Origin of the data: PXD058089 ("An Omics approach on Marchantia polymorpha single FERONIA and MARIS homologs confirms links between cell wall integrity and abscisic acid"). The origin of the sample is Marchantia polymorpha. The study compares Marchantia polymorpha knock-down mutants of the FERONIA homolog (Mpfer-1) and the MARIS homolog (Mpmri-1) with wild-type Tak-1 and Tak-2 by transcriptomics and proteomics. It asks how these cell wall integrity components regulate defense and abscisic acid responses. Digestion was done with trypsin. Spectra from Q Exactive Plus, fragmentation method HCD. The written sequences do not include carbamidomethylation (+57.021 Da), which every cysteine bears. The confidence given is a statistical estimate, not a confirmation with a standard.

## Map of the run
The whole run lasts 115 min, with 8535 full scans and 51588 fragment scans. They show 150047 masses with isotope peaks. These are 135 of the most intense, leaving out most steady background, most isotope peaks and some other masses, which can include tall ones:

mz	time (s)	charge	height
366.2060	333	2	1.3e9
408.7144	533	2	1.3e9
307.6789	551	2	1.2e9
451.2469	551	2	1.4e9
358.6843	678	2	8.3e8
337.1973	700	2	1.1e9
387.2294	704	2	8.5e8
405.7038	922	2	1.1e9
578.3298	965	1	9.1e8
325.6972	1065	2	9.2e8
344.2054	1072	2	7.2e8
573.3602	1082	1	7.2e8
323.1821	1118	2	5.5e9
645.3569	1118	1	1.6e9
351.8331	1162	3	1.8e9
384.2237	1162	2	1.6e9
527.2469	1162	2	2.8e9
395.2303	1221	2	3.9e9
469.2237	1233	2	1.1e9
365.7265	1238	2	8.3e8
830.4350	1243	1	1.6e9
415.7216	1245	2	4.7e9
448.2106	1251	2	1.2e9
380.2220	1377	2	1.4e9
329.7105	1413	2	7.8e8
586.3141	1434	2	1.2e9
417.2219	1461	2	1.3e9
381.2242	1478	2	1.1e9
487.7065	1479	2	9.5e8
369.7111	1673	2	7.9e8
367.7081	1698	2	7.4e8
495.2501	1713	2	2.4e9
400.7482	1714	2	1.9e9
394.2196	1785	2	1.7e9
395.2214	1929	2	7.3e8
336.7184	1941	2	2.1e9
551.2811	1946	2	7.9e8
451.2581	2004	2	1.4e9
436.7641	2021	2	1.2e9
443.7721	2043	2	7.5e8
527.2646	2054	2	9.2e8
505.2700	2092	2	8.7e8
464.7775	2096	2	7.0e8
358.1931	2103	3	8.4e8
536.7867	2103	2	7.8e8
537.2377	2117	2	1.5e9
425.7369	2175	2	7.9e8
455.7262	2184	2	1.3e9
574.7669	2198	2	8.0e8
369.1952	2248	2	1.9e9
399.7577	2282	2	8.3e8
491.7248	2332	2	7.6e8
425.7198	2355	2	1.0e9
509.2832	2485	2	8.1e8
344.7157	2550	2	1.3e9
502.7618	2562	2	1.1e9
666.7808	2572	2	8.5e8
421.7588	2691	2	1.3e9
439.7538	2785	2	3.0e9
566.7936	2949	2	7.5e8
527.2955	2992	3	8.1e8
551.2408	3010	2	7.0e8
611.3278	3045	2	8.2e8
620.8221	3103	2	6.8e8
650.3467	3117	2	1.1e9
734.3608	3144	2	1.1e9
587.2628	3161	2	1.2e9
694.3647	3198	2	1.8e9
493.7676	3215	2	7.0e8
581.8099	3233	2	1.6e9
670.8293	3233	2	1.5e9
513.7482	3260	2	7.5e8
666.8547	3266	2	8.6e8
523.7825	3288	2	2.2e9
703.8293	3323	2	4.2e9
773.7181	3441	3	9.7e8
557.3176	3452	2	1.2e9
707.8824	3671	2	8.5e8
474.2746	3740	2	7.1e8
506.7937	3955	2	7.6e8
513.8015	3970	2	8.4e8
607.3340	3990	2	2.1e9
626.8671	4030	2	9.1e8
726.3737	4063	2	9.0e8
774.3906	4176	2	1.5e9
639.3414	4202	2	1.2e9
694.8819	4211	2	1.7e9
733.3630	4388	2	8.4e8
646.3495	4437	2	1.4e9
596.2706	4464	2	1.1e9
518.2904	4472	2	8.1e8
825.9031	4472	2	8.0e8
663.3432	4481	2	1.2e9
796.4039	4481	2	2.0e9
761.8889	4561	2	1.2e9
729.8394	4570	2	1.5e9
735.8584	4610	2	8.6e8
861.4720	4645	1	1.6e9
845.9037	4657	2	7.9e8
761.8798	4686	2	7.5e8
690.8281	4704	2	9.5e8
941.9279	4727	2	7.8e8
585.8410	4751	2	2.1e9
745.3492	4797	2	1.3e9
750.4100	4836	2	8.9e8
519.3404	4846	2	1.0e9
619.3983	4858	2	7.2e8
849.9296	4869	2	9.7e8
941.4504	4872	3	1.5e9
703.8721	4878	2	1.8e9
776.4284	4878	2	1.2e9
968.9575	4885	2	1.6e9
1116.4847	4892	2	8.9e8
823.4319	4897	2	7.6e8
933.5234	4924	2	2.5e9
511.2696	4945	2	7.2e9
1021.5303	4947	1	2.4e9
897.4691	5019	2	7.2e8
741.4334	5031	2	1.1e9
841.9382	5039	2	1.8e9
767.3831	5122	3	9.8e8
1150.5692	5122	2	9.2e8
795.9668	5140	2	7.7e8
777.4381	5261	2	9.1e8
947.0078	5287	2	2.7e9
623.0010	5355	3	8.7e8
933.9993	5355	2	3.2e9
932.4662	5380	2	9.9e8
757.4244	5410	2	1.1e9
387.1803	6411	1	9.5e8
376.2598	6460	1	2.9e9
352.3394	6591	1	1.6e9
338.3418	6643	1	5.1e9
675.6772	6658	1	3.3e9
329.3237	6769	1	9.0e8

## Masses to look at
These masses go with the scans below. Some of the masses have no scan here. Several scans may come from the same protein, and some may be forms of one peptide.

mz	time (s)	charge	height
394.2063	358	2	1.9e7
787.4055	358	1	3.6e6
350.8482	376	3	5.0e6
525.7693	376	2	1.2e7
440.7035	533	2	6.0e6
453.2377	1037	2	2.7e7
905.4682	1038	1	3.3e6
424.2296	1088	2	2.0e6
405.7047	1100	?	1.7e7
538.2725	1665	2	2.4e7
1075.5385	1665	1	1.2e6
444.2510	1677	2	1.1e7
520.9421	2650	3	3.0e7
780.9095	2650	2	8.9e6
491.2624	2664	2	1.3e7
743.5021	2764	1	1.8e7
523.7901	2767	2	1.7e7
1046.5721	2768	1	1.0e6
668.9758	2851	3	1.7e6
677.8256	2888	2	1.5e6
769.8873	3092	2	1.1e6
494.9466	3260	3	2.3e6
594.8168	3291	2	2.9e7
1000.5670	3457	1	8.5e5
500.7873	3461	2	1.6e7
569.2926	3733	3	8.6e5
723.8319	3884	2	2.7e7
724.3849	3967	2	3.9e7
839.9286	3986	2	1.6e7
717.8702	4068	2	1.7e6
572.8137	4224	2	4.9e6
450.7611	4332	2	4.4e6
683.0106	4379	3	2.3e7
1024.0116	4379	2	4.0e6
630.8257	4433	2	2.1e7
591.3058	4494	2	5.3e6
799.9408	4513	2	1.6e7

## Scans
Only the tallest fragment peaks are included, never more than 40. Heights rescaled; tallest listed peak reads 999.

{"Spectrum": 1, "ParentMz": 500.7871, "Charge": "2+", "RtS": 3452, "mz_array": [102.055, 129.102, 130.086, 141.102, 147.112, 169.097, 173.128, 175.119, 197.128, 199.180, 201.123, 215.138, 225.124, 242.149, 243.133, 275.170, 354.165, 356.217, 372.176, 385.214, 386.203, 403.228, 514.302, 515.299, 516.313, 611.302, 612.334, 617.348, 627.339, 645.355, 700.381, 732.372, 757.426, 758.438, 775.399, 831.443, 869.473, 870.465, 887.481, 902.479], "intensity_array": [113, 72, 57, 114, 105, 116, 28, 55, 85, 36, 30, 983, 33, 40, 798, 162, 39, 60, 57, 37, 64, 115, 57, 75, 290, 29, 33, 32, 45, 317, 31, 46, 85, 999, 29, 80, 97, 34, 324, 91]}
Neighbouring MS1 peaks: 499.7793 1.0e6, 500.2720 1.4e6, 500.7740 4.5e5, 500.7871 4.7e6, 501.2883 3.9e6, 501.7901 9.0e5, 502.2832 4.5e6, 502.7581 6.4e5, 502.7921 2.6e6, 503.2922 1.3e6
Possible peptides: {"LELELQGAK": "very strong"}
From: C2 domain-containing protein (AXG93_879s1070, A0A176WS12)
Annotated peaks:
E immonium	102.06
y1-H2O	129.10
y1-NH3	130.09
y1	147.11
y2-NH3	201.12
a2	215.14
b2-H2O	225.12
int. LQ	242.15
b2	243.13
y3	275.17
int. ELE-H2O	354.17
b3	356.22
int. ELE	372.18
y4-NH3	386.20
y4	403.23
y5	516.31
y6-H2O	627.34
y6	645.36
y7	758.44
y8-H2O	869.47
y8	887.48

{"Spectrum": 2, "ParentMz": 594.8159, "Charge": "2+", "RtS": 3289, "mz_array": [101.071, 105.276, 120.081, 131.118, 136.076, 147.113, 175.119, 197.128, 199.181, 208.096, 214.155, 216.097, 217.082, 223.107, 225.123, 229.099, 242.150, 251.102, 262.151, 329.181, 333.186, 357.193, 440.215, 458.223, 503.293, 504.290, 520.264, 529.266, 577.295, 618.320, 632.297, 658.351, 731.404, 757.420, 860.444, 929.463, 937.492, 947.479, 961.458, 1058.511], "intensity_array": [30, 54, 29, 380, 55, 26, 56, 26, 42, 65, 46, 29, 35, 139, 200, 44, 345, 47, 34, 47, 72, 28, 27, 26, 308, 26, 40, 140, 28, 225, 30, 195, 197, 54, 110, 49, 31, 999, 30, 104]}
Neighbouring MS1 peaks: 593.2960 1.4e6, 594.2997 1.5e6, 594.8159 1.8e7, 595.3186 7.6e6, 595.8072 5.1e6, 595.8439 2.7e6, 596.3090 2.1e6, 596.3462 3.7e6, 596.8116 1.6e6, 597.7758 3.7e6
Possible peptides: {"LQSELDGLASR": "very strong"}
From: C2 domain-containing protein (AXG93_879s1070, A0A176WS12)
Annotated peaks:
Q immonium	101.07
y1	175.12
a2	214.16
int. QS	216.10
int. SE	217.08
b2-NH3	225.12
b2	242.15
y2	262.15
b3	329.18
y3	333.19
b4-H2O	440.22
b4	458.22
y5	503.29
y10-H2O(2+)	529.27
y6	618.32
y7	731.40
y8	860.44
y9-H2O	929.46
y9	947.48
y10-NH3	1058.51

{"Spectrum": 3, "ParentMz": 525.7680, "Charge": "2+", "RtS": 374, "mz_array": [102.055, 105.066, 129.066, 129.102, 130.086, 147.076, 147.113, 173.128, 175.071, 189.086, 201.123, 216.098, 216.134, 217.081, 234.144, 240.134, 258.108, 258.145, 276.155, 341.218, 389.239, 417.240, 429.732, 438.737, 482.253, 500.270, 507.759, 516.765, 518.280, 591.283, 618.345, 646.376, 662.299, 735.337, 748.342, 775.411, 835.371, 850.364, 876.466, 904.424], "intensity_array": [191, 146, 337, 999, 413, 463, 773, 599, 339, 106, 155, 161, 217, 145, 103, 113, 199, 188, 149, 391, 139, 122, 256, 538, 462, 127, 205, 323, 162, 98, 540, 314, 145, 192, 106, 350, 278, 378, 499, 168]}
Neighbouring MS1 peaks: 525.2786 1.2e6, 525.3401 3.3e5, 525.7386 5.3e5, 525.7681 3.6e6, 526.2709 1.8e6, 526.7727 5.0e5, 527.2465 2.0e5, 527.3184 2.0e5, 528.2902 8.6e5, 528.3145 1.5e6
Possible peptides: {"SSTEKELEK": "very strong"}
From: C2 domain-containing protein (AXG93_879s1070, A0A176WS12)
Annotated peaks:
E immonium	102.06
y1-H2O	129.10
y1-NH3	130.09
a2	147.08
y1	147.11
b2	175.07
int. ST	189.09
b3-H2O	258.11
y2-H2O	258.15
y2	276.16
y3	389.24
y7-H2O(2+)	429.73
y7(2+)	438.74
y8(2+)	482.25
y4-H2O	500.27
parent-H2O(2+)	516.77
y4	518.28
y5	646.38
b6	662.30
y6	775.41
y7	876.47
b8	904.42

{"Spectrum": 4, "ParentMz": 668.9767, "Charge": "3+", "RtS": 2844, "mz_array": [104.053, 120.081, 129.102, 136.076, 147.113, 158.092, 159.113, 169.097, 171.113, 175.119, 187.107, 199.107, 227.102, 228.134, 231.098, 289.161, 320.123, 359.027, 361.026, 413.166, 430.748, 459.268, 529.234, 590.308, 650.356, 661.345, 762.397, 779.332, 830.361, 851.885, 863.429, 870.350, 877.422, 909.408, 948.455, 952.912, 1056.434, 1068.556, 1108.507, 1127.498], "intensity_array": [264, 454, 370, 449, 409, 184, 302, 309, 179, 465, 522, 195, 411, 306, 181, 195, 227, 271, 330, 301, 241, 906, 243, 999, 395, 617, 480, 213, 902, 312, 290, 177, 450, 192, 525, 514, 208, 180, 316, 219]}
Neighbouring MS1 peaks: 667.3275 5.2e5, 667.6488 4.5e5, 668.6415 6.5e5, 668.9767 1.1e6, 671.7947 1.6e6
Possible peptides: unidentified

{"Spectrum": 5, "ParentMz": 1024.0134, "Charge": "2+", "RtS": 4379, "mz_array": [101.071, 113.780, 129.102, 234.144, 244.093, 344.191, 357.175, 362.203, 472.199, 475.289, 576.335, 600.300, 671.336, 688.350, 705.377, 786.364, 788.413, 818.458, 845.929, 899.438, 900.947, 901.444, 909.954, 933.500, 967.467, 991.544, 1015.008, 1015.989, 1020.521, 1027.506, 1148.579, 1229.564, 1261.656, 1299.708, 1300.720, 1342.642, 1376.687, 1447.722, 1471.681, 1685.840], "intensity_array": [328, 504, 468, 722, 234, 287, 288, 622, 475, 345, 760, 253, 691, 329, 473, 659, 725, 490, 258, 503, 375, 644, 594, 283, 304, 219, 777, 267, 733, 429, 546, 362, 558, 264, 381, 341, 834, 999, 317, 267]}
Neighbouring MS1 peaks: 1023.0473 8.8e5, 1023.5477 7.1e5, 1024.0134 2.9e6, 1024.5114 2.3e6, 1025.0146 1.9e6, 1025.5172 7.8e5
Possible peptides: {"LDQDKADLQSDIETLQSK": "very strong"}
From: C2 domain-containing protein (AXG93_879s1070, A0A176WS12)
Annotated peaks:
Q immonium	101.07
y1-H2O	129.10
y2	234.14
int. DQ	244.09
y3-H2O	344.19
b3	357.18
y3	362.20
b4	472.20
y4	475.29
y5	576.34
b5	600.30
b6	671.34
y6-NH3	688.35
y6	705.38
b7	786.36
y14(2+)	788.41
y7	818.46
y15(2+)	845.93
b8	899.44
y16-H2O(2+)	900.95
y16-NH3(2+)	901.44
y16(2+)	909.95
y8	933.50
y17(2+)	967.47
parent-H2O(2+)	1015.01
y9	1020.52
b9	1027.51
y10	1148.58
b11	1229.56
y11	1261.66
b12	1342.64
y12	1376.69
y13	1447.72
b13	1471.68
b15	1685.84

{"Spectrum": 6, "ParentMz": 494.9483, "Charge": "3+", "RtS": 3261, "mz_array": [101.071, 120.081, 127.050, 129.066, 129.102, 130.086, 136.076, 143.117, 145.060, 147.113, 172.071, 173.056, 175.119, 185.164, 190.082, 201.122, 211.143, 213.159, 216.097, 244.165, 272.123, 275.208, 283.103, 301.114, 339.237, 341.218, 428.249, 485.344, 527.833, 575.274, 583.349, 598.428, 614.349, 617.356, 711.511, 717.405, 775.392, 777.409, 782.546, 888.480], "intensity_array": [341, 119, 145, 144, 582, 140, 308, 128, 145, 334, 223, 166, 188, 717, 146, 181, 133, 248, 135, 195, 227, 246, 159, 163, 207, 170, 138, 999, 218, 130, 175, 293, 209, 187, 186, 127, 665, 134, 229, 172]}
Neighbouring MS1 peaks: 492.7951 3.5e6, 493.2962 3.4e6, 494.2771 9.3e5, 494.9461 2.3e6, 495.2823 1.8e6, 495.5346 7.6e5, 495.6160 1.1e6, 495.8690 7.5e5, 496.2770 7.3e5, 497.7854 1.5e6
Possible peptides: {"N[Deamidated]GQQGSQALLPLKK": "strong", "NGQ[Deamidated]QGSQALLPLKK": "very weak"}
Too few site-determining ions to place the modification firmly.
From: beta-glucosidase (AXG93_725s1160, A0A176WE76)
Annotated peaks, assuming the first:
Q immonium	101.07
y1-H2O	129.10
y1-NH3	130.09
a2	145.06
y1	147.11
b2	173.06
y2	275.21
b3-H2O	283.10
b3	301.11
int. PLK	339.24
y4	485.34
y10(2+)	527.83
y11-NH3(2+)	583.35
y5	598.43
y6	711.51
y7	782.55

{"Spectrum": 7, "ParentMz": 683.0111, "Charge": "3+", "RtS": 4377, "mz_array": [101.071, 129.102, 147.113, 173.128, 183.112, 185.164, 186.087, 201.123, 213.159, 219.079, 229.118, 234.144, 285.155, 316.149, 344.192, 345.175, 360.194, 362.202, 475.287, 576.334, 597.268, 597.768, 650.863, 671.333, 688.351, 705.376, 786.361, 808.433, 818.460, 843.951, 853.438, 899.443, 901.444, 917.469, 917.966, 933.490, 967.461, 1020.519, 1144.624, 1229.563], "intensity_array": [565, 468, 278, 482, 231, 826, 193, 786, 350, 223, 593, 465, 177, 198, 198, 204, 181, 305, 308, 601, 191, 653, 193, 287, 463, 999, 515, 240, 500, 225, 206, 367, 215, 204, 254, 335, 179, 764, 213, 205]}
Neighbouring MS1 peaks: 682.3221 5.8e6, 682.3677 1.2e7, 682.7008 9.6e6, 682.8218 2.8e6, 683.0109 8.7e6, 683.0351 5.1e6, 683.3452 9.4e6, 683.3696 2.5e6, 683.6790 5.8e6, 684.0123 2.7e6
The same neutral mass as scan 5, at another charge and at about the same time. The peaks in common include scan 5's y3, y4, y5, y6, y7, y8, y9 and y17(2+).
Possible peptides: {"LDQDKADLQSDIETLQSK": "very strong"}
From: C2 domain-containing protein (AXG93_879s1070, A0A176WS12)
Annotated peaks:
Q immonium	101.07
y1-H2O	129.10
y1	147.11
a2	201.12
b2	229.12
y2	234.14
int. SDI	316.15
y3-H2O	344.19
y3-NH3	345.18
y3	362.20
y4	475.29
y5	576.33
b6	671.33
y6-NH3	688.35
y6	705.38
b7	786.36
y7	818.46
b8	899.44
y16-NH3(2+)	901.44
y8	933.49
y17(2+)	967.46
y9	1020.52
b11	1229.56

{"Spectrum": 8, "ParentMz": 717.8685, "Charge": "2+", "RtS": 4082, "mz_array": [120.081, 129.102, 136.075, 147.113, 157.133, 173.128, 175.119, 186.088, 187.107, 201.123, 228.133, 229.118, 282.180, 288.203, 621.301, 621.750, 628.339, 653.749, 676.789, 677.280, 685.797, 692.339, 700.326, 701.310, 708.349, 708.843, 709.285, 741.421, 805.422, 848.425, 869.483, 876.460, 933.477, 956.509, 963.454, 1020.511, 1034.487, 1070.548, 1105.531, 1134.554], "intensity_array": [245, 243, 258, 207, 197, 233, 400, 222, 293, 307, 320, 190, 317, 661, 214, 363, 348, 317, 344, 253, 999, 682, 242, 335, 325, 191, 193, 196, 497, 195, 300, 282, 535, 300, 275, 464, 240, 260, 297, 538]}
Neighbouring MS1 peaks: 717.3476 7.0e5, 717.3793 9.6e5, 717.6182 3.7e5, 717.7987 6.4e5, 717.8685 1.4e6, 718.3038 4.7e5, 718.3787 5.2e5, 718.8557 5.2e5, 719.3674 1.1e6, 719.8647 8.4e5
Possible peptides: no confident match

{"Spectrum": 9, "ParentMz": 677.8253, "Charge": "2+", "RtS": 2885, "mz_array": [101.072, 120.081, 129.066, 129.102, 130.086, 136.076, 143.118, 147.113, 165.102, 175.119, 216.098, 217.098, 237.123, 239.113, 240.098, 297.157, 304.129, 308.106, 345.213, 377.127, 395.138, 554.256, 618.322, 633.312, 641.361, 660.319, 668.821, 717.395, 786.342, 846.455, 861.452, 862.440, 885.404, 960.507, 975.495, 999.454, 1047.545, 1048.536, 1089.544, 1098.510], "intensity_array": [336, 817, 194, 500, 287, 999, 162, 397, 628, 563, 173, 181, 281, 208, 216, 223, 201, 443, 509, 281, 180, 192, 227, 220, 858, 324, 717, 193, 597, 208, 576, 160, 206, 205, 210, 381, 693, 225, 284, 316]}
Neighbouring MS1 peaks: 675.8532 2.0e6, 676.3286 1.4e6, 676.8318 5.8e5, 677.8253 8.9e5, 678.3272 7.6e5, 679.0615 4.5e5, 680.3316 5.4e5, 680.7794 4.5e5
Possible peptides: {"FCSVGYPAQPTK": "very strong"}
From: Sulfite oxidase (AXG93_369s1170, A0A176VTS6)
Annotated peaks:
Q immonium	101.07
F immonium	120.08
y1-H2O	129.10
y1-NH3	130.09
Y immonium	136.08
y1	147.11
int. PAQ	297.16
b2	308.11
y3	345.21
b3-H2O	377.13
b3	395.14
y6	641.36
parent-H2O(2+)	668.82
y8	861.45
y9	960.51
y10	1047.55

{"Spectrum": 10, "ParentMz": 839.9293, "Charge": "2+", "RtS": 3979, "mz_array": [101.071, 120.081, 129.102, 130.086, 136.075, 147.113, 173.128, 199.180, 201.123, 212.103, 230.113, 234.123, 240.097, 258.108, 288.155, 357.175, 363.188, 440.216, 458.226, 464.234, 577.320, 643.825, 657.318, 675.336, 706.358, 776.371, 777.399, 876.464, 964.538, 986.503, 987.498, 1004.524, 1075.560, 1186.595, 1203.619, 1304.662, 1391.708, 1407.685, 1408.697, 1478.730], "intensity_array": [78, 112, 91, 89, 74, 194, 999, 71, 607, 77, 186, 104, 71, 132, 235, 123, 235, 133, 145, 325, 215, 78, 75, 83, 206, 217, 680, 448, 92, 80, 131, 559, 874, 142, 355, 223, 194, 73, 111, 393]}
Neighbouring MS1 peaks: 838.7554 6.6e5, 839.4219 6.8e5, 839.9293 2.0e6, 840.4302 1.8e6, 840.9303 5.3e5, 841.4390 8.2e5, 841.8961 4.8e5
Possible peptides: {"SISSTQAQVAELTSEK": "very strong"}
From: C2 domain-containing protein (AXG93_879s1070, A0A176WS12)
Annotated peaks:
Q immonium	101.07
y1-H2O	129.10
y1-NH3	130.09
y1	147.11
a2	173.13
b2	201.12
int. TQ-H2O	212.10
int. TQ	230.11
b3	288.16
b4-H2O	357.18
y3	363.19
b5-H2O	458.23
y4	464.23
y5	577.32
y12-H2O(2+)	643.83
b7-H2O	657.32
b7	675.34
y6	706.36
y7	777.40
y8	876.46
y9-H2O	986.50
y9-NH3	987.50
y9	1004.52
y10	1075.56
y11-NH3	1186.60
y11	1203.62
y12	1304.66
y13	1391.71
y14	1478.73

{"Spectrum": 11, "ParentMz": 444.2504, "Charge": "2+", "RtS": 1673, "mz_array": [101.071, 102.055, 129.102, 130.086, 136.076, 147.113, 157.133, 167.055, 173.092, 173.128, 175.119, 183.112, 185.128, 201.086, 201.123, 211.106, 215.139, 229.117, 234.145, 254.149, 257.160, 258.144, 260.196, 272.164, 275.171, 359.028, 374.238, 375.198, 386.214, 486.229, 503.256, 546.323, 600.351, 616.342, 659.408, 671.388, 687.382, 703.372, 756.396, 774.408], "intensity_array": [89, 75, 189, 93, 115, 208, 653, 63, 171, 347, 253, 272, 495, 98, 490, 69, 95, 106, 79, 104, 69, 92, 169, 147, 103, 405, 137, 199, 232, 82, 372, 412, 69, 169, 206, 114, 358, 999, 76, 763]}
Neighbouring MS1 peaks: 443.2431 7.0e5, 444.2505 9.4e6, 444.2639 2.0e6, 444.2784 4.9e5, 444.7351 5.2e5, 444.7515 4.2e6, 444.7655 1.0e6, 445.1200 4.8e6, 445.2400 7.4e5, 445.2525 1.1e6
Possible peptides: {"LASLQAER": "weak", "LASLQEAR": "weak"}
More than one sequence is compatible with the scan.
From: C2 domain-containing protein (AXG93_879s1070, A0A176WS12), if the peptide is right
Annotated peaks, assuming the first:
Q immonium	101.07
E immonium	102.06
a2	157.13
int. AE-CO	173.09
int. SL-CO	173.13
y1	175.12
int. SL-H2O	183.11
b2	185.13
int. AE	201.09
int. SL	201.12
b3-H2O	254.15
y3	375.20
y4-NH3	486.23
y4	503.26
y5	616.34
y6	703.37
y7-H2O	756.40
y7	774.41

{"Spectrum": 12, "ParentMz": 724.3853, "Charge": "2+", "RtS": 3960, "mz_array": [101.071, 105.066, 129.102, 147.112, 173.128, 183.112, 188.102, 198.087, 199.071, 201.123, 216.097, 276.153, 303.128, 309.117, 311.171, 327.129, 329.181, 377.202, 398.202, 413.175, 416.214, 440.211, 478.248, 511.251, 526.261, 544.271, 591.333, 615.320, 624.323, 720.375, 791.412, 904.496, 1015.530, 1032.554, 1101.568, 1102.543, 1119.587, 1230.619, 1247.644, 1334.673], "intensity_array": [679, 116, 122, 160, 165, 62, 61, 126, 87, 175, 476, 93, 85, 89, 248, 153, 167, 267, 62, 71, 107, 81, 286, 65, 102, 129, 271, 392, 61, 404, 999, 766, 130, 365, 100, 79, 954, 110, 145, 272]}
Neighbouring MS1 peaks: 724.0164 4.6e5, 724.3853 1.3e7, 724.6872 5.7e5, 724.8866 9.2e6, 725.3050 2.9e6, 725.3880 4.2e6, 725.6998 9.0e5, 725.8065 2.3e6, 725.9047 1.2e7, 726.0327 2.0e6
Possible peptides: {"ISQSQLAELTTEK": "very strong"}
From: C2 domain-containing protein (AXG93_879s1070, A0A176WS12)
Annotated peaks:
Q immonium	101.07
y1-H2O	129.10
y1	147.11
a2	173.13
b2-H2O	183.11
int. SQ-CO	188.10
int. SQ-H2O	198.09
b2	201.12
int. SQ	216.10
y2	276.15
int. SQS	303.13
b3-H2O	311.17
b3	329.18
y3	377.20
b4-H2O	398.20
b4	416.21
y4	478.25
b5-H2O	526.26
b5	544.27
y5	591.33
y11-H2O(2+)	615.32
y11(2+)	624.32
y6	720.38
y7	791.41
y8	904.50
y9-NH3	1015.53
y9	1032.55
y10-H2O	1101.57
y10	1119.59
y11-NH3	1230.62
y11	1247.64
y12	1334.67

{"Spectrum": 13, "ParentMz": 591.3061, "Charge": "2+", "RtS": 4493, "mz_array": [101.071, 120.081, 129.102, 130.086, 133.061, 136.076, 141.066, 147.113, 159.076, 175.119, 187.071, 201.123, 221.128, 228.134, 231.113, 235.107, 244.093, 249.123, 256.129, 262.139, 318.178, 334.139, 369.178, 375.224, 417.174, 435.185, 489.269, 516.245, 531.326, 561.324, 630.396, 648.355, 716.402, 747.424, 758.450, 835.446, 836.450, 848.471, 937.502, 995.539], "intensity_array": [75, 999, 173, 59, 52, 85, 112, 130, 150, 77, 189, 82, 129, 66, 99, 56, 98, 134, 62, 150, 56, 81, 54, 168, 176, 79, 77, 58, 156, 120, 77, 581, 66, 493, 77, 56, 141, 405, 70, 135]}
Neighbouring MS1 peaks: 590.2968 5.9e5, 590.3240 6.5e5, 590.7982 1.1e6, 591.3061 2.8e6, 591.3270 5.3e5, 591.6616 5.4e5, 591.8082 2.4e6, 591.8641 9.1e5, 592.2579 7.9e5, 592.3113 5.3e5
Possible peptides: {"ADFTVSSVLDK": "very strong"}
From: GmrSD restriction endonucleases N-terminal domain-containing protein (AXG93_593s1170, A0A176WQT5)
Annotated peaks:
F immonium	120.08
y1-H2O	129.10
y1-NH3	130.09
y1	147.11
a2	159.08
b2	187.07
int. TV	201.12
int. FT-CO	221.13
int. FT-H2O	231.11
int. FT	249.12
y2	262.14
b3	334.14
y3	375.22
b4-H2O	417.17
b4	435.19
y9-H2O(2+)	489.27
b5-H2O	516.25
y5	561.32
y6	648.36
y7	747.42
y8	848.47
y9	995.54

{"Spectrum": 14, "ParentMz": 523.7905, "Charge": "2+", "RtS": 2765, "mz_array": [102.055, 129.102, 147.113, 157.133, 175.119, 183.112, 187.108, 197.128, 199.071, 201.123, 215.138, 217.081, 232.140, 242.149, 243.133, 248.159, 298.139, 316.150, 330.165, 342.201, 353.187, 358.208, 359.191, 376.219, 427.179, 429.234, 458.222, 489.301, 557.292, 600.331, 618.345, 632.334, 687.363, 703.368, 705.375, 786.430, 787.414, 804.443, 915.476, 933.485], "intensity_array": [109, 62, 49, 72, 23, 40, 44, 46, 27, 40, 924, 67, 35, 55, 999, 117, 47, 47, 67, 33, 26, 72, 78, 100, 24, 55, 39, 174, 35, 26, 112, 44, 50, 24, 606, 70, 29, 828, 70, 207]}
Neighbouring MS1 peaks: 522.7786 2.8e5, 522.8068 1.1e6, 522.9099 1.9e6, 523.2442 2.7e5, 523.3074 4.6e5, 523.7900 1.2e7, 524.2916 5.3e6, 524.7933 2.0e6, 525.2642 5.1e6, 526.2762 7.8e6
Possible peptides: {"LEVSELQTK": "very strong"}
From: C2 domain-containing protein (AXG93_879s1070, A0A176WS12)
Annotated peaks:
E immonium	102.06
y1-H2O	129.10
y1	147.11
int. VS	187.11
int. SE-H2O	199.07
a2	215.14
int. SE	217.08
int. LQ	242.15
b2	243.13
y2	248.16
int. EVS-H2O	298.14
int. EVS	316.15
int. SEL	330.17
b3	342.20
y6(2+)	353.19
y3-H2O	358.21
y3-NH3	359.19
y3	376.22
b4	429.23
int. SELQ	458.22
y4	489.30
y5-H2O	600.33
y5	618.35
y6-H2O	687.36
y6	705.38
y7-H2O	786.43
y7-NH3	787.41
y7	804.44
y8-H2O	915.48
y8	933.49

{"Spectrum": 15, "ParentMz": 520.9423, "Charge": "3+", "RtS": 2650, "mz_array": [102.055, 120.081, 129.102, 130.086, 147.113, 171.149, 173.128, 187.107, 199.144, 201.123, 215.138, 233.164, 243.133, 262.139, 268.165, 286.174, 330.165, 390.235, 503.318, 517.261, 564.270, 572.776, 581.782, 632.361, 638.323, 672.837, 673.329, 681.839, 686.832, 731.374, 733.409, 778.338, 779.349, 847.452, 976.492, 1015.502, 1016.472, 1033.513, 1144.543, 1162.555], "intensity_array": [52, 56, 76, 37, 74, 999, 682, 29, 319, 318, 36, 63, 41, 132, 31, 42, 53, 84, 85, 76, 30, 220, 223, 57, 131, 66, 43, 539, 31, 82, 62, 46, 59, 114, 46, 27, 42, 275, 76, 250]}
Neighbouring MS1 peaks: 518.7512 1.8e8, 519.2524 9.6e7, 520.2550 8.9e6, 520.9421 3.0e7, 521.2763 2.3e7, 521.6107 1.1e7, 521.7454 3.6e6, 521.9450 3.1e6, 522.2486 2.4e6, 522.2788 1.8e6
Possible peptides: {"VVSLEGENTELKDK": "very strong"}
From: C2 domain-containing protein (AXG93_879s1070, A0A176WS12)
Annotated peaks:
E immonium	102.06
y1-H2O	129.10
y1-NH3	130.09
y1	147.11
a2	171.15
int. SL-CO	173.13
y3-NH3(2+)	187.11
b2	199.14
int. SL	201.12
int. LE-CO	215.14
int. LE	243.13
y2	262.14
b3-H2O	268.17
b3	286.17
int. SLE	330.17
y3	390.24
y4	503.32
y9(2+)	517.26
y10-H2O(2+)	572.78
y10(2+)	581.78
y5	632.36
y11(2+)	638.32
y12-H2O(2+)	672.84
y12-NH3(2+)	673.33
y12(2+)	681.84
y13(2+)	731.37
y6	733.41
y7	847.45
y8	976.49
y9-H2O	1015.50
y9	1033.51
y10-H2O	1144.54
y10	1162.56

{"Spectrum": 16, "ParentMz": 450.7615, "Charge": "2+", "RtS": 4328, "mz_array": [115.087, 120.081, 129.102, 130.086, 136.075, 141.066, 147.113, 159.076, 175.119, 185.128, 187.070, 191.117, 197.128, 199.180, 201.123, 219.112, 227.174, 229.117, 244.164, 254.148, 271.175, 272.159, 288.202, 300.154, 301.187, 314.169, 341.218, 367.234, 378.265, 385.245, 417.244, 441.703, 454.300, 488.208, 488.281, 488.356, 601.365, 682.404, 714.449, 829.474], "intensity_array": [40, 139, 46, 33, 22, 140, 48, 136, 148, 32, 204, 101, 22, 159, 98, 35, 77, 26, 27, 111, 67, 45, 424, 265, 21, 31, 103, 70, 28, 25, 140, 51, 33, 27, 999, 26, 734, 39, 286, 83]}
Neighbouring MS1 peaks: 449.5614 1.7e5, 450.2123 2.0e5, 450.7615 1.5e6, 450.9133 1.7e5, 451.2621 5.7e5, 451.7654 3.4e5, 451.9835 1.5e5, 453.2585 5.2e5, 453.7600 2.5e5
Possible peptides: {"ADLLAEIR": "very strong"}
From: C2 domain-containing protein (AXG93_879s1070, A0A176WS12)
Annotated peaks:
a2	159.08
y1	175.12
int. LA	185.13
b2	187.07
int. LL-CO	199.18
int. DL-CO	201.12
int. LL	227.17
int. DL	229.12
y2-NH3	271.18
a3	272.16
y2	288.20
b3	300.15
y5(2+)	301.19
int. LAE	314.17
y3	417.24
y4	488.28
y5	601.37
y6	714.45
y7	829.47

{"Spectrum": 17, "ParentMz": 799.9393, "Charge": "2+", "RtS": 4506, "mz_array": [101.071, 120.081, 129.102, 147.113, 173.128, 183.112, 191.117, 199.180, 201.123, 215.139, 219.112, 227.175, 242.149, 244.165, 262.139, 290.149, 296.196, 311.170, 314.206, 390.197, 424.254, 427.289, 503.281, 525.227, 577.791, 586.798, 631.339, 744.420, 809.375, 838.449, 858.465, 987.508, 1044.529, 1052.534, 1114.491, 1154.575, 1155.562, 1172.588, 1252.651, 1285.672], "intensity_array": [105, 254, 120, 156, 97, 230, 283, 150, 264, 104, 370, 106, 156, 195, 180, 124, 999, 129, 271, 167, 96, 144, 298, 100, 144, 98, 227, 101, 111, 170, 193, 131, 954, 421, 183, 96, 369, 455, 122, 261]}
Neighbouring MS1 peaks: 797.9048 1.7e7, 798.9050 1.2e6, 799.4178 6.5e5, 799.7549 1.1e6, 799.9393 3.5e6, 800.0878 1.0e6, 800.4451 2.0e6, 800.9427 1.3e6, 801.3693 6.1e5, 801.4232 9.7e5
Possible peptides: {"VTLLQGENIQLQDK": "very strong"}
From: C2 domain-containing protein (AXG93_879s1070, A0A176WS12)
Annotated peaks:
Q immonium	101.07
y1-H2O	129.10
y1	147.11
a2	173.13
b2-H2O	183.11
int. LL-CO	199.18
b2	201.12
int. TL	215.14
int. LL	227.18
int. LQ	242.15
y2	262.14
b3-H2O	296.20
b3	314.21
y3	390.20
b4	427.29
y4	503.28
y10-H2O(2+)	577.79
y10(2+)	586.80
y5	631.34
y6	744.42
y7	858.47
y8	987.51
y9	1044.53
y10-H2O	1154.58
y10-NH3	1155.56
y10	1172.59
y11	1285.67

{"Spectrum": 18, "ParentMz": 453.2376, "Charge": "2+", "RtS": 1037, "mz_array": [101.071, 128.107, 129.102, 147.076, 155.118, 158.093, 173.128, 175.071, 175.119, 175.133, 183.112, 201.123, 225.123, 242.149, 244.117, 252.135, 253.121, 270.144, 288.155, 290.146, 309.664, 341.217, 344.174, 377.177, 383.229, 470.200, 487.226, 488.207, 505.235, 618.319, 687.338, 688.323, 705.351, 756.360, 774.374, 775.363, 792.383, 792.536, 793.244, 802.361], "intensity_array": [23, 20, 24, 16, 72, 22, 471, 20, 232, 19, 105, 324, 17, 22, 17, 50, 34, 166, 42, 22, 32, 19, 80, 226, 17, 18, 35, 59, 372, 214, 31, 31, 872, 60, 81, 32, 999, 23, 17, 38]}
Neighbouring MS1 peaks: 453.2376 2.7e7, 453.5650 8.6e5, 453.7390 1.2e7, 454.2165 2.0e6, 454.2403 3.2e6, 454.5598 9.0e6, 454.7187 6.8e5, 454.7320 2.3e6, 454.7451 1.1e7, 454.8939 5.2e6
Possible peptides: {"ISSLQSDR": "very strong"}
From: C2 domain-containing protein (AXG93_879s1070, A0A176WS12)
Annotated peaks:
Q immonium	101.07
int. SS-CO	147.08
y1-NH3	158.09
a2	173.13
int. SS	175.07
y1	175.12
b2-H2O	183.11
b2	201.12
int. LQ	242.15
y4-H2O(2+)	244.12
y4(2+)	253.12
b3-H2O	270.14
b3	288.16
y2	290.15
y5(2+)	309.66
y6-H2O(2+)	344.17
y3	377.18
b4-H2O	383.23
y4-H2O	487.23
y4-NH3	488.21
y4	505.24
y5	618.32
y6-H2O	687.34
y6-NH3	688.32
y6	705.35
y7-H2O	774.37
y7-NH3	775.36
y7	792.38

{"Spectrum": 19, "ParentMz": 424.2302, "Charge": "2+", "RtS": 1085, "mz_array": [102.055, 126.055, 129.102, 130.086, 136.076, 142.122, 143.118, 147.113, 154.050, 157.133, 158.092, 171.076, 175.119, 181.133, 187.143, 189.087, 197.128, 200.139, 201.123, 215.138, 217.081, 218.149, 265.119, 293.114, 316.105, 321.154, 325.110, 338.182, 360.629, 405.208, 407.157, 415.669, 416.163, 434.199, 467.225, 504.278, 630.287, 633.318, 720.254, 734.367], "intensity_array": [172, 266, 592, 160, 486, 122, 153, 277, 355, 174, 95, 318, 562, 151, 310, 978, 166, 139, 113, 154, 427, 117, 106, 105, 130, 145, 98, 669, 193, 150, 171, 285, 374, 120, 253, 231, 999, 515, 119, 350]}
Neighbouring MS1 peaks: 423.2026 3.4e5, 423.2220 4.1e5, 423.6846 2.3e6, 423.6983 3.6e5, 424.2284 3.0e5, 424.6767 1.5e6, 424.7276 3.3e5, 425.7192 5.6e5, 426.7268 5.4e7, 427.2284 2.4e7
Possible peptides: {"LTEVTER": "very strong"}
From: Glycosyl transferase 64 domain-containing protein (Mp_3g05750, A0AAF6AXT3)
Annotated peaks:
E immonium	102.06
y1-NH3	158.09
y1	175.12
a2	187.14
b2-H2O	197.13
b2	215.14
y3	405.21
y4	504.28
y5	633.32
y6	734.37

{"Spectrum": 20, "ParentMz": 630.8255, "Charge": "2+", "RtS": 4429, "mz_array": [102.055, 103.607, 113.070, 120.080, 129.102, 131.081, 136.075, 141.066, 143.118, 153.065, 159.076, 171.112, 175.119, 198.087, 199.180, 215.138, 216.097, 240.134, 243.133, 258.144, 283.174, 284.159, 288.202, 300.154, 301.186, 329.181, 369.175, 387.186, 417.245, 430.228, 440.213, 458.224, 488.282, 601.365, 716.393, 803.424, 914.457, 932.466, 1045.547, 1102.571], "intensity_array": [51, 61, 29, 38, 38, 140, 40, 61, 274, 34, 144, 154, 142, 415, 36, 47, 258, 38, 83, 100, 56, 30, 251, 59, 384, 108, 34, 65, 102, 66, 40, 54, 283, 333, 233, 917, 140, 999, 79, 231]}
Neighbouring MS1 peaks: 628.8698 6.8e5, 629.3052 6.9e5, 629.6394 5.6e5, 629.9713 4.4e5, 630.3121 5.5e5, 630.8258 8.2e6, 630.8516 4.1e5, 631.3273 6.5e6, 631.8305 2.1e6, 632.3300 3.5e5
Possible peptides: {"ASGLESDIAELR": "very strong"}
From: C2 domain-containing protein (AXG93_879s1070, A0A176WS12)
Annotated peaks:
E immonium	102.06
a2	131.08
b2-H2O	141.07
int. GL-CO	143.12
b2	159.08
int. GL	171.11
y1	175.12
b3-H2O	198.09
int. LE-CO	215.14
b3	216.10
int. SGL-H2O	240.13
int. LE	243.13
int. SGL	258.14
y2	288.20
int. GLE	300.15
a4	301.19
b4	329.18
int. SGLE	387.19
y3	417.25
a5	430.23
b5-H2O	440.21
b5	458.22
y4	488.28
y5	601.37
y6	716.39
y7	803.42
y8-H2O	914.46
y8	932.47
y9	1045.55
y10	1102.57

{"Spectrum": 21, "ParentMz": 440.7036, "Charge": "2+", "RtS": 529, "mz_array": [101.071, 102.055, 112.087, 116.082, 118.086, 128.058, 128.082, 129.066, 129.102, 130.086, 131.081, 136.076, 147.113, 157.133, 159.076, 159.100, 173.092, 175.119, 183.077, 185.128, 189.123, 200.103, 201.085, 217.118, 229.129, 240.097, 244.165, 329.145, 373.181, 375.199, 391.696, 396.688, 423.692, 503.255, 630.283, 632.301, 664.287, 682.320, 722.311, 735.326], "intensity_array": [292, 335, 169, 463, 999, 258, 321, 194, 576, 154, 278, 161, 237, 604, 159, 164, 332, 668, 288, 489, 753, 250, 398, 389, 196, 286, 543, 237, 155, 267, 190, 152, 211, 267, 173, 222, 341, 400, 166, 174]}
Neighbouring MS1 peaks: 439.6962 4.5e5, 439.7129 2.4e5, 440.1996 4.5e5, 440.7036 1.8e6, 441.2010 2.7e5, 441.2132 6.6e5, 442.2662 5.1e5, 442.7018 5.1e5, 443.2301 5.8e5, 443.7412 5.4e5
Possible peptides: unassigned

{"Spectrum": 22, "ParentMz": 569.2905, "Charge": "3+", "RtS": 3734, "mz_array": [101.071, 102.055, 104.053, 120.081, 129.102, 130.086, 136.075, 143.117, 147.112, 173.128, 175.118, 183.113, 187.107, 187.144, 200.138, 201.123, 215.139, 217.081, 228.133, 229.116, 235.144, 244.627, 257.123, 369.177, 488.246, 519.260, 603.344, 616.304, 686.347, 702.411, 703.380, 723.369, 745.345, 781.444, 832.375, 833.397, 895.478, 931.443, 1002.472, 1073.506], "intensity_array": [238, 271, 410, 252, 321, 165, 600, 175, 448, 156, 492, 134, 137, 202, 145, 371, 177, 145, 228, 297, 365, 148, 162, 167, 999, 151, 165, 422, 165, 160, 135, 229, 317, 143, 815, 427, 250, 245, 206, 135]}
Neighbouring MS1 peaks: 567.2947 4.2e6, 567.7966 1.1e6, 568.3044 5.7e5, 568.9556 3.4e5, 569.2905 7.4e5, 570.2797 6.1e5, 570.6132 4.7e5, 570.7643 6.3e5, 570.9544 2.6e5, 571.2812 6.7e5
Possible peptides: {"VYNAAIAAVSEQPSER isolated at M+1": "very strong"}
From: HTH TFE/IIEalpha-type domain-containing protein (AXG93_3891s1170, A0A176WMA8)
Annotated peaks:
Q immonium	101.07
E immonium	102.06
Y immonium	136.08
y1	175.12
int. VS	187.11
int. SE	217.08
a2	235.14
y4(2+)	244.63
int. NAA	257.12
y4	488.25
b5	519.26
y5	616.30
b7-NH3	686.35
b7	703.38
y6	745.35
y7	832.38
y8	931.44
y9	1002.47
y10	1073.51

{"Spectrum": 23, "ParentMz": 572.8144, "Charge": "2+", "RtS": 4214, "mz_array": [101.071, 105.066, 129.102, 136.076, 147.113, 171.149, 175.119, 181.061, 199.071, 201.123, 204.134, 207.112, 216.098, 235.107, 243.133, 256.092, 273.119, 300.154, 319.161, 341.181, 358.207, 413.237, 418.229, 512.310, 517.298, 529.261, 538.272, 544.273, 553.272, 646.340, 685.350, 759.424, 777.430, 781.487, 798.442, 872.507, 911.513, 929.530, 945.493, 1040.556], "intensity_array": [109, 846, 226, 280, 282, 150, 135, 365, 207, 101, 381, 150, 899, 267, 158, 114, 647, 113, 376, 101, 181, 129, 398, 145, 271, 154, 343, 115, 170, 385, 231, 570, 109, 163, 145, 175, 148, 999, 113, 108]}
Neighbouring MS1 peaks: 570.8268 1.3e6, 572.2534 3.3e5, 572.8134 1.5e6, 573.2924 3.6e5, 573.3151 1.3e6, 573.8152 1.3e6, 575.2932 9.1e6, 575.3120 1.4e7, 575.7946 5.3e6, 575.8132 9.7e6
Possible peptides: {"SQGLLEVVDGK": "very strong"}
From: GmrSD restriction endonucleases N-terminal domain-containing protein (AXG93_593s1170, A0A176WQT5)
Annotated peaks:
Q immonium	101.07
y1-H2O	129.10
y1	147.11
b2-NH3	199.07
y2	204.13
b2	216.10
int. LE	243.13
b3-NH3	256.09
b3	273.12
y3	319.16
int. GLLE	413.24
y4	418.23
y5	517.30
y6	646.34
y7	759.42
y8	872.51
y9-H2O	911.51
y9	929.53
y10-NH3	1040.56

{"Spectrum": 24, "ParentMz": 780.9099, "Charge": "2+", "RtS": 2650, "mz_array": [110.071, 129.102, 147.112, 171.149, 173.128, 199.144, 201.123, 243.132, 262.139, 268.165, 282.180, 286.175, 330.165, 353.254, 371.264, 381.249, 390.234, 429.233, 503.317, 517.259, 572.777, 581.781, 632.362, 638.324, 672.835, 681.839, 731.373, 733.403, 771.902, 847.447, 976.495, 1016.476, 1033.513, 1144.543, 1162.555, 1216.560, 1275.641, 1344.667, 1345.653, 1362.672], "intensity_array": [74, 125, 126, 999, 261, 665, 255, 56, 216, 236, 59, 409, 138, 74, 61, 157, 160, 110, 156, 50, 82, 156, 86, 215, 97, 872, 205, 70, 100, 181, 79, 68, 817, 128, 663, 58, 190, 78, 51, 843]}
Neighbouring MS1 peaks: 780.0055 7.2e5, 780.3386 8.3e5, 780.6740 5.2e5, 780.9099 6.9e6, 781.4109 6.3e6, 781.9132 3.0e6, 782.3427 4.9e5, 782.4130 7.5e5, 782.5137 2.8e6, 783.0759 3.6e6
The same neutral mass as scan 15, at another charge and at about the same time. Shared peaks include that scan's y8, y9, y9(2+), y10, y10(2+), y11(2+), y12(2+) and y13(2+).
Possible peptides: {"VVSLEGENTELKDK": "very strong"}
From: C2 domain-containing protein (AXG93_879s1070, A0A176WS12)
Annotated peaks:
y1-H2O	129.10
y1	147.11
a2	171.15
int. SL-CO	173.13
b2	199.14
int. SL	201.12
int. LE	243.13
y2	262.14
b3-H2O	268.17
b3	286.18
int. SLE	330.17
b4-H2O	381.25
y3	390.23
int. VSLE	429.23
y4	503.32
y9(2+)	517.26
y10-H2O(2+)	572.78
y10(2+)	581.78
y5	632.36
y11(2+)	638.32
y12-H2O(2+)	672.84
y12(2+)	681.84
y13(2+)	731.37
y6	733.40
parent-H2O(2+)	771.90
y7	847.45
y8	976.50
y9	1033.51
y10-H2O	1144.54
y10	1162.56
y11	1275.64
y12-H2O	1344.67
y12-NH3	1345.65
y12	1362.67

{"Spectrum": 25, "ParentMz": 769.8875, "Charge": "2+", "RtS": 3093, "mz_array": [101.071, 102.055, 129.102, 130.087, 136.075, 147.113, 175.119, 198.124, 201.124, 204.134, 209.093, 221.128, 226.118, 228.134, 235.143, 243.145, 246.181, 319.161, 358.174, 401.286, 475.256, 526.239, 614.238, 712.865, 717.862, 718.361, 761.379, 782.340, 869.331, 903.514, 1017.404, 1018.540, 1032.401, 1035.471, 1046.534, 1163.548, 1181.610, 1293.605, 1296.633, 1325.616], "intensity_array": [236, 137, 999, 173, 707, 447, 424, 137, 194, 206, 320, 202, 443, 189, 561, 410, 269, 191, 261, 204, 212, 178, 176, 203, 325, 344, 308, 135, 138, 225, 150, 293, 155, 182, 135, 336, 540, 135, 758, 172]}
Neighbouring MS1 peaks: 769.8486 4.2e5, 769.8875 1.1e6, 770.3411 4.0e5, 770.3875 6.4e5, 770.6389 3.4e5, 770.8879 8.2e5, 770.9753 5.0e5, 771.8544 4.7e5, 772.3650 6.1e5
Possible peptides: {"NKDYDSINTLEVK": "very strong"}
From: C2 domain-containing protein (AXG93_879s1070, A0A176WS12)
Annotated peaks:
E immonium	102.06
y1-H2O	129.10
y1-NH3	130.09
Y immonium	136.08
y1	147.11
int. SI	201.12
b2-NH3	226.12
int. IN	228.13
b2	243.15
y2	246.18
b3	358.17
b9(2+)	526.24
y12(2+)	712.87
parent-NH3(2+)	761.38
y8	903.51
y9	1018.54
y10	1181.61
b11	1293.61
y11	1296.63

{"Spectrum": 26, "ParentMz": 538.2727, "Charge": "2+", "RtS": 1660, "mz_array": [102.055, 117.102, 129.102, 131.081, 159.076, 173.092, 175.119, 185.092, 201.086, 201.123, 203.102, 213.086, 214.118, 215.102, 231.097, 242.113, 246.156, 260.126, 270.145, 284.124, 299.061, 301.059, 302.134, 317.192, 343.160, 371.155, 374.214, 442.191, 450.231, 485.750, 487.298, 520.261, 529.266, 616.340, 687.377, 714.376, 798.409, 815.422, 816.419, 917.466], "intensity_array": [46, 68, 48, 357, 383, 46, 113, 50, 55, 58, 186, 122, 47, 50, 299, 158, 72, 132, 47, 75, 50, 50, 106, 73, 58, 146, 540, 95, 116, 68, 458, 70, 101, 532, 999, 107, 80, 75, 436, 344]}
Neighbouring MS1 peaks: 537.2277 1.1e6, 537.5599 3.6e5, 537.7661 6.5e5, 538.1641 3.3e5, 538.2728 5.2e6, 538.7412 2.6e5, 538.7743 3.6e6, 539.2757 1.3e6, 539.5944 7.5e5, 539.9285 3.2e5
Possible peptides: {"SATEAELGAAR": "very strong"}
From: C2 domain-containing protein (AXG93_879s1070, A0A176WS12)
Annotated peaks:
E immonium	102.06
a2	131.08
b2	159.08
int. AT	173.09
y1	175.12
int. EA	201.09
int. TE-CO	203.10
int. TE-H2O	213.09
int. TE	231.10
b3-H2O	242.11
y2	246.16
b3	260.13
int. ATE-H2O	284.12
int. ATE	302.13
y3	317.19
b4-H2O	371.16
y4	374.21
b5-H2O	442.19
y9-H2O(2+)	450.23
y10-H2O(2+)	485.75
y5	487.30
parent-H2O(2+)	529.27
y6	616.34
y7	687.38
y8-H2O	798.41
y8	816.42
y9	917.47

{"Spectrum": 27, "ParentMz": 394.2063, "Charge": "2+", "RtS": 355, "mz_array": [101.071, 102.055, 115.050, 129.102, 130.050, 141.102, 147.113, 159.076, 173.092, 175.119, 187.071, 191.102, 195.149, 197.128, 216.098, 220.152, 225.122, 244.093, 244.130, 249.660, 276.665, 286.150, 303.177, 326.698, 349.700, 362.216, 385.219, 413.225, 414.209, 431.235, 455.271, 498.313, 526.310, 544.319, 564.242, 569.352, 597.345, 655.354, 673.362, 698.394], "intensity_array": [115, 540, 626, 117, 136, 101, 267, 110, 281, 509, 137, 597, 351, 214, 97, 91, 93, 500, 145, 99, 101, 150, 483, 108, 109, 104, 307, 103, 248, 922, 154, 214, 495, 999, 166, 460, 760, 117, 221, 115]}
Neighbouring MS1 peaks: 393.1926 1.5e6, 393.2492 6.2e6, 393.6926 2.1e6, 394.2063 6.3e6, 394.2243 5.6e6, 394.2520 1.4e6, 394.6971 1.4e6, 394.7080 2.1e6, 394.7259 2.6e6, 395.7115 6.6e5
Possible peptides: {"GGELQQR": "very strong"}
From: C2 domain-containing protein (AXG93_879s1070, A0A176WS12)
Annotated peaks:
Q immonium	101.07
E immonium	102.06
b2	115.05
int. GE-CO	159.08
y1	175.12
int. GE	187.07
a3	216.10
b3	244.09
y2-NH3	286.15
y2	303.18
y3-H2O	413.23
y3-NH3	414.21
y3	431.24
y4-H2O	526.31
y4	544.32
y5-H2O	655.35
y5	673.36

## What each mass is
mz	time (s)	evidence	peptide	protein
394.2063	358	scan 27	GGELQQR	C2 domain-containing protein (A0A176WS12)
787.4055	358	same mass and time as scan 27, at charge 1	GGELQQR	C2 domain-containing protein (A0A176WS12)
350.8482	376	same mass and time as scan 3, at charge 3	SSTEKELEK	C2 domain-containing protein (A0A176WS12)
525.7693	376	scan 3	SSTEKELEK	C2 domain-containing protein (A0A176WS12)
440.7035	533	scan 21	unlabelled	-
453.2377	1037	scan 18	ISSLQSDR	C2 domain-containing protein (A0A176WS12)
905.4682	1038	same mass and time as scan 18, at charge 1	ISSLQSDR	C2 domain-containing protein (A0A176WS12)
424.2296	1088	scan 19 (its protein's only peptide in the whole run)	LTEVTER	Glycosyl transferase 64 domain-containing protein (A0AAF6AXT3) (rests on one peptide)
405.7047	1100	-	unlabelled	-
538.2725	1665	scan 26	SATEAELGAAR	C2 domain-containing protein (A0A176WS12)
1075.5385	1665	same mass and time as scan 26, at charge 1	SATEAELGAAR	C2 domain-containing protein (A0A176WS12)
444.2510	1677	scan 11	LASLQAER (uncertain)	C2 domain-containing protein (A0A176WS12), if the peptide is right
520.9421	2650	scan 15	VVSLEGENTELKDK	C2 domain-containing protein (A0A176WS12)
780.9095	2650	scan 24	VVSLEGENTELKDK	C2 domain-containing protein (A0A176WS12)
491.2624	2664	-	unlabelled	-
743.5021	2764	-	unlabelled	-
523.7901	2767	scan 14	LEVSELQTK	C2 domain-containing protein (A0A176WS12)
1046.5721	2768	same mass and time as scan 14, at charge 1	LEVSELQTK	C2 domain-containing protein (A0A176WS12)
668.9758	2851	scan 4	unlabelled	-
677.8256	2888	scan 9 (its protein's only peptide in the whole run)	FCSVGYPAQPTK	Sulfite oxidase (A0A176VTS6) (rests on one peptide)
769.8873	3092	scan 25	NKDYDSINTLEVK	C2 domain-containing protein (A0A176WS12)
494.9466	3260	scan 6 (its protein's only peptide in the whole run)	N[Deamidated]GQQGSQALLPLKK (site uncertain)	beta-glucosidase (A0A176WE76) (rests on one peptide)
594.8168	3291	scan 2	LQSELDGLASR	C2 domain-containing protein (A0A176WS12)
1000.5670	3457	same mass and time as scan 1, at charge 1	LELELQGAK	C2 domain-containing protein (A0A176WS12)
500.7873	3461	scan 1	LELELQGAK	C2 domain-containing protein (A0A176WS12)
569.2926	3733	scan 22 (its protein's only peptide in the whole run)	VYNAAIAAVSEQPSER isolated at M+1	HTH TFE/IIEalpha-type domain-containing protein (A0A176WMA8) (rests on one peptide)
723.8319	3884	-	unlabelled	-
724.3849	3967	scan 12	ISQSQLAELTTEK	C2 domain-containing protein (A0A176WS12)
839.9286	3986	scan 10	SISSTQAQVAELTSEK	C2 domain-containing protein (A0A176WS12)
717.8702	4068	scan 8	unlabelled	-
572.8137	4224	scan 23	SQGLLEVVDGK	GmrSD restriction endonucleases N-terminal domain-containing protein (A0A176WQT5)
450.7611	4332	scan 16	ADLLAEIR	C2 domain-containing protein (A0A176WS12)
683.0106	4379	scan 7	LDQDKADLQSDIETLQSK	C2 domain-containing protein (A0A176WS12)
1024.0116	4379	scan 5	LDQDKADLQSDIETLQSK	C2 domain-containing protein (A0A176WS12)
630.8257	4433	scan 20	ASGLESDIAELR	C2 domain-containing protein (A0A176WS12)
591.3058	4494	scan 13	ADFTVSSVLDK	GmrSD restriction endonucleases N-terminal domain-containing protein (A0A176WQT5)
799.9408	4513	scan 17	VTLLQGENIQLQDK	C2 domain-containing protein (A0A176WS12)

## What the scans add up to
- Scans 1, 2, 3, 5, 7, 10, 12, 14, 15, 16, 17, 18, 20, 24, 25, 26 and 27: 15 peptides of C2 domain-containing protein (AXG93_879s1070, A0A176WS12). These scans cover residues 109-121, 167-173, 507-514, 520-531, 621-631, 695-708, 803-820, 835-842, 884-897, 1095-1103, 1125-1133, 1241-1253, 1261-1271, 1280-1295 and 1387-1395 of its 1505 residues. Scan 11 may belong here too.
- Scans 13 and 23: 2 peptides of GmrSD restriction endonucleases N-terminal domain-containing protein (AXG93_593s1170, A0A176WQT5). These scans cover residues 121-131 and 176-186 of its 456 residues.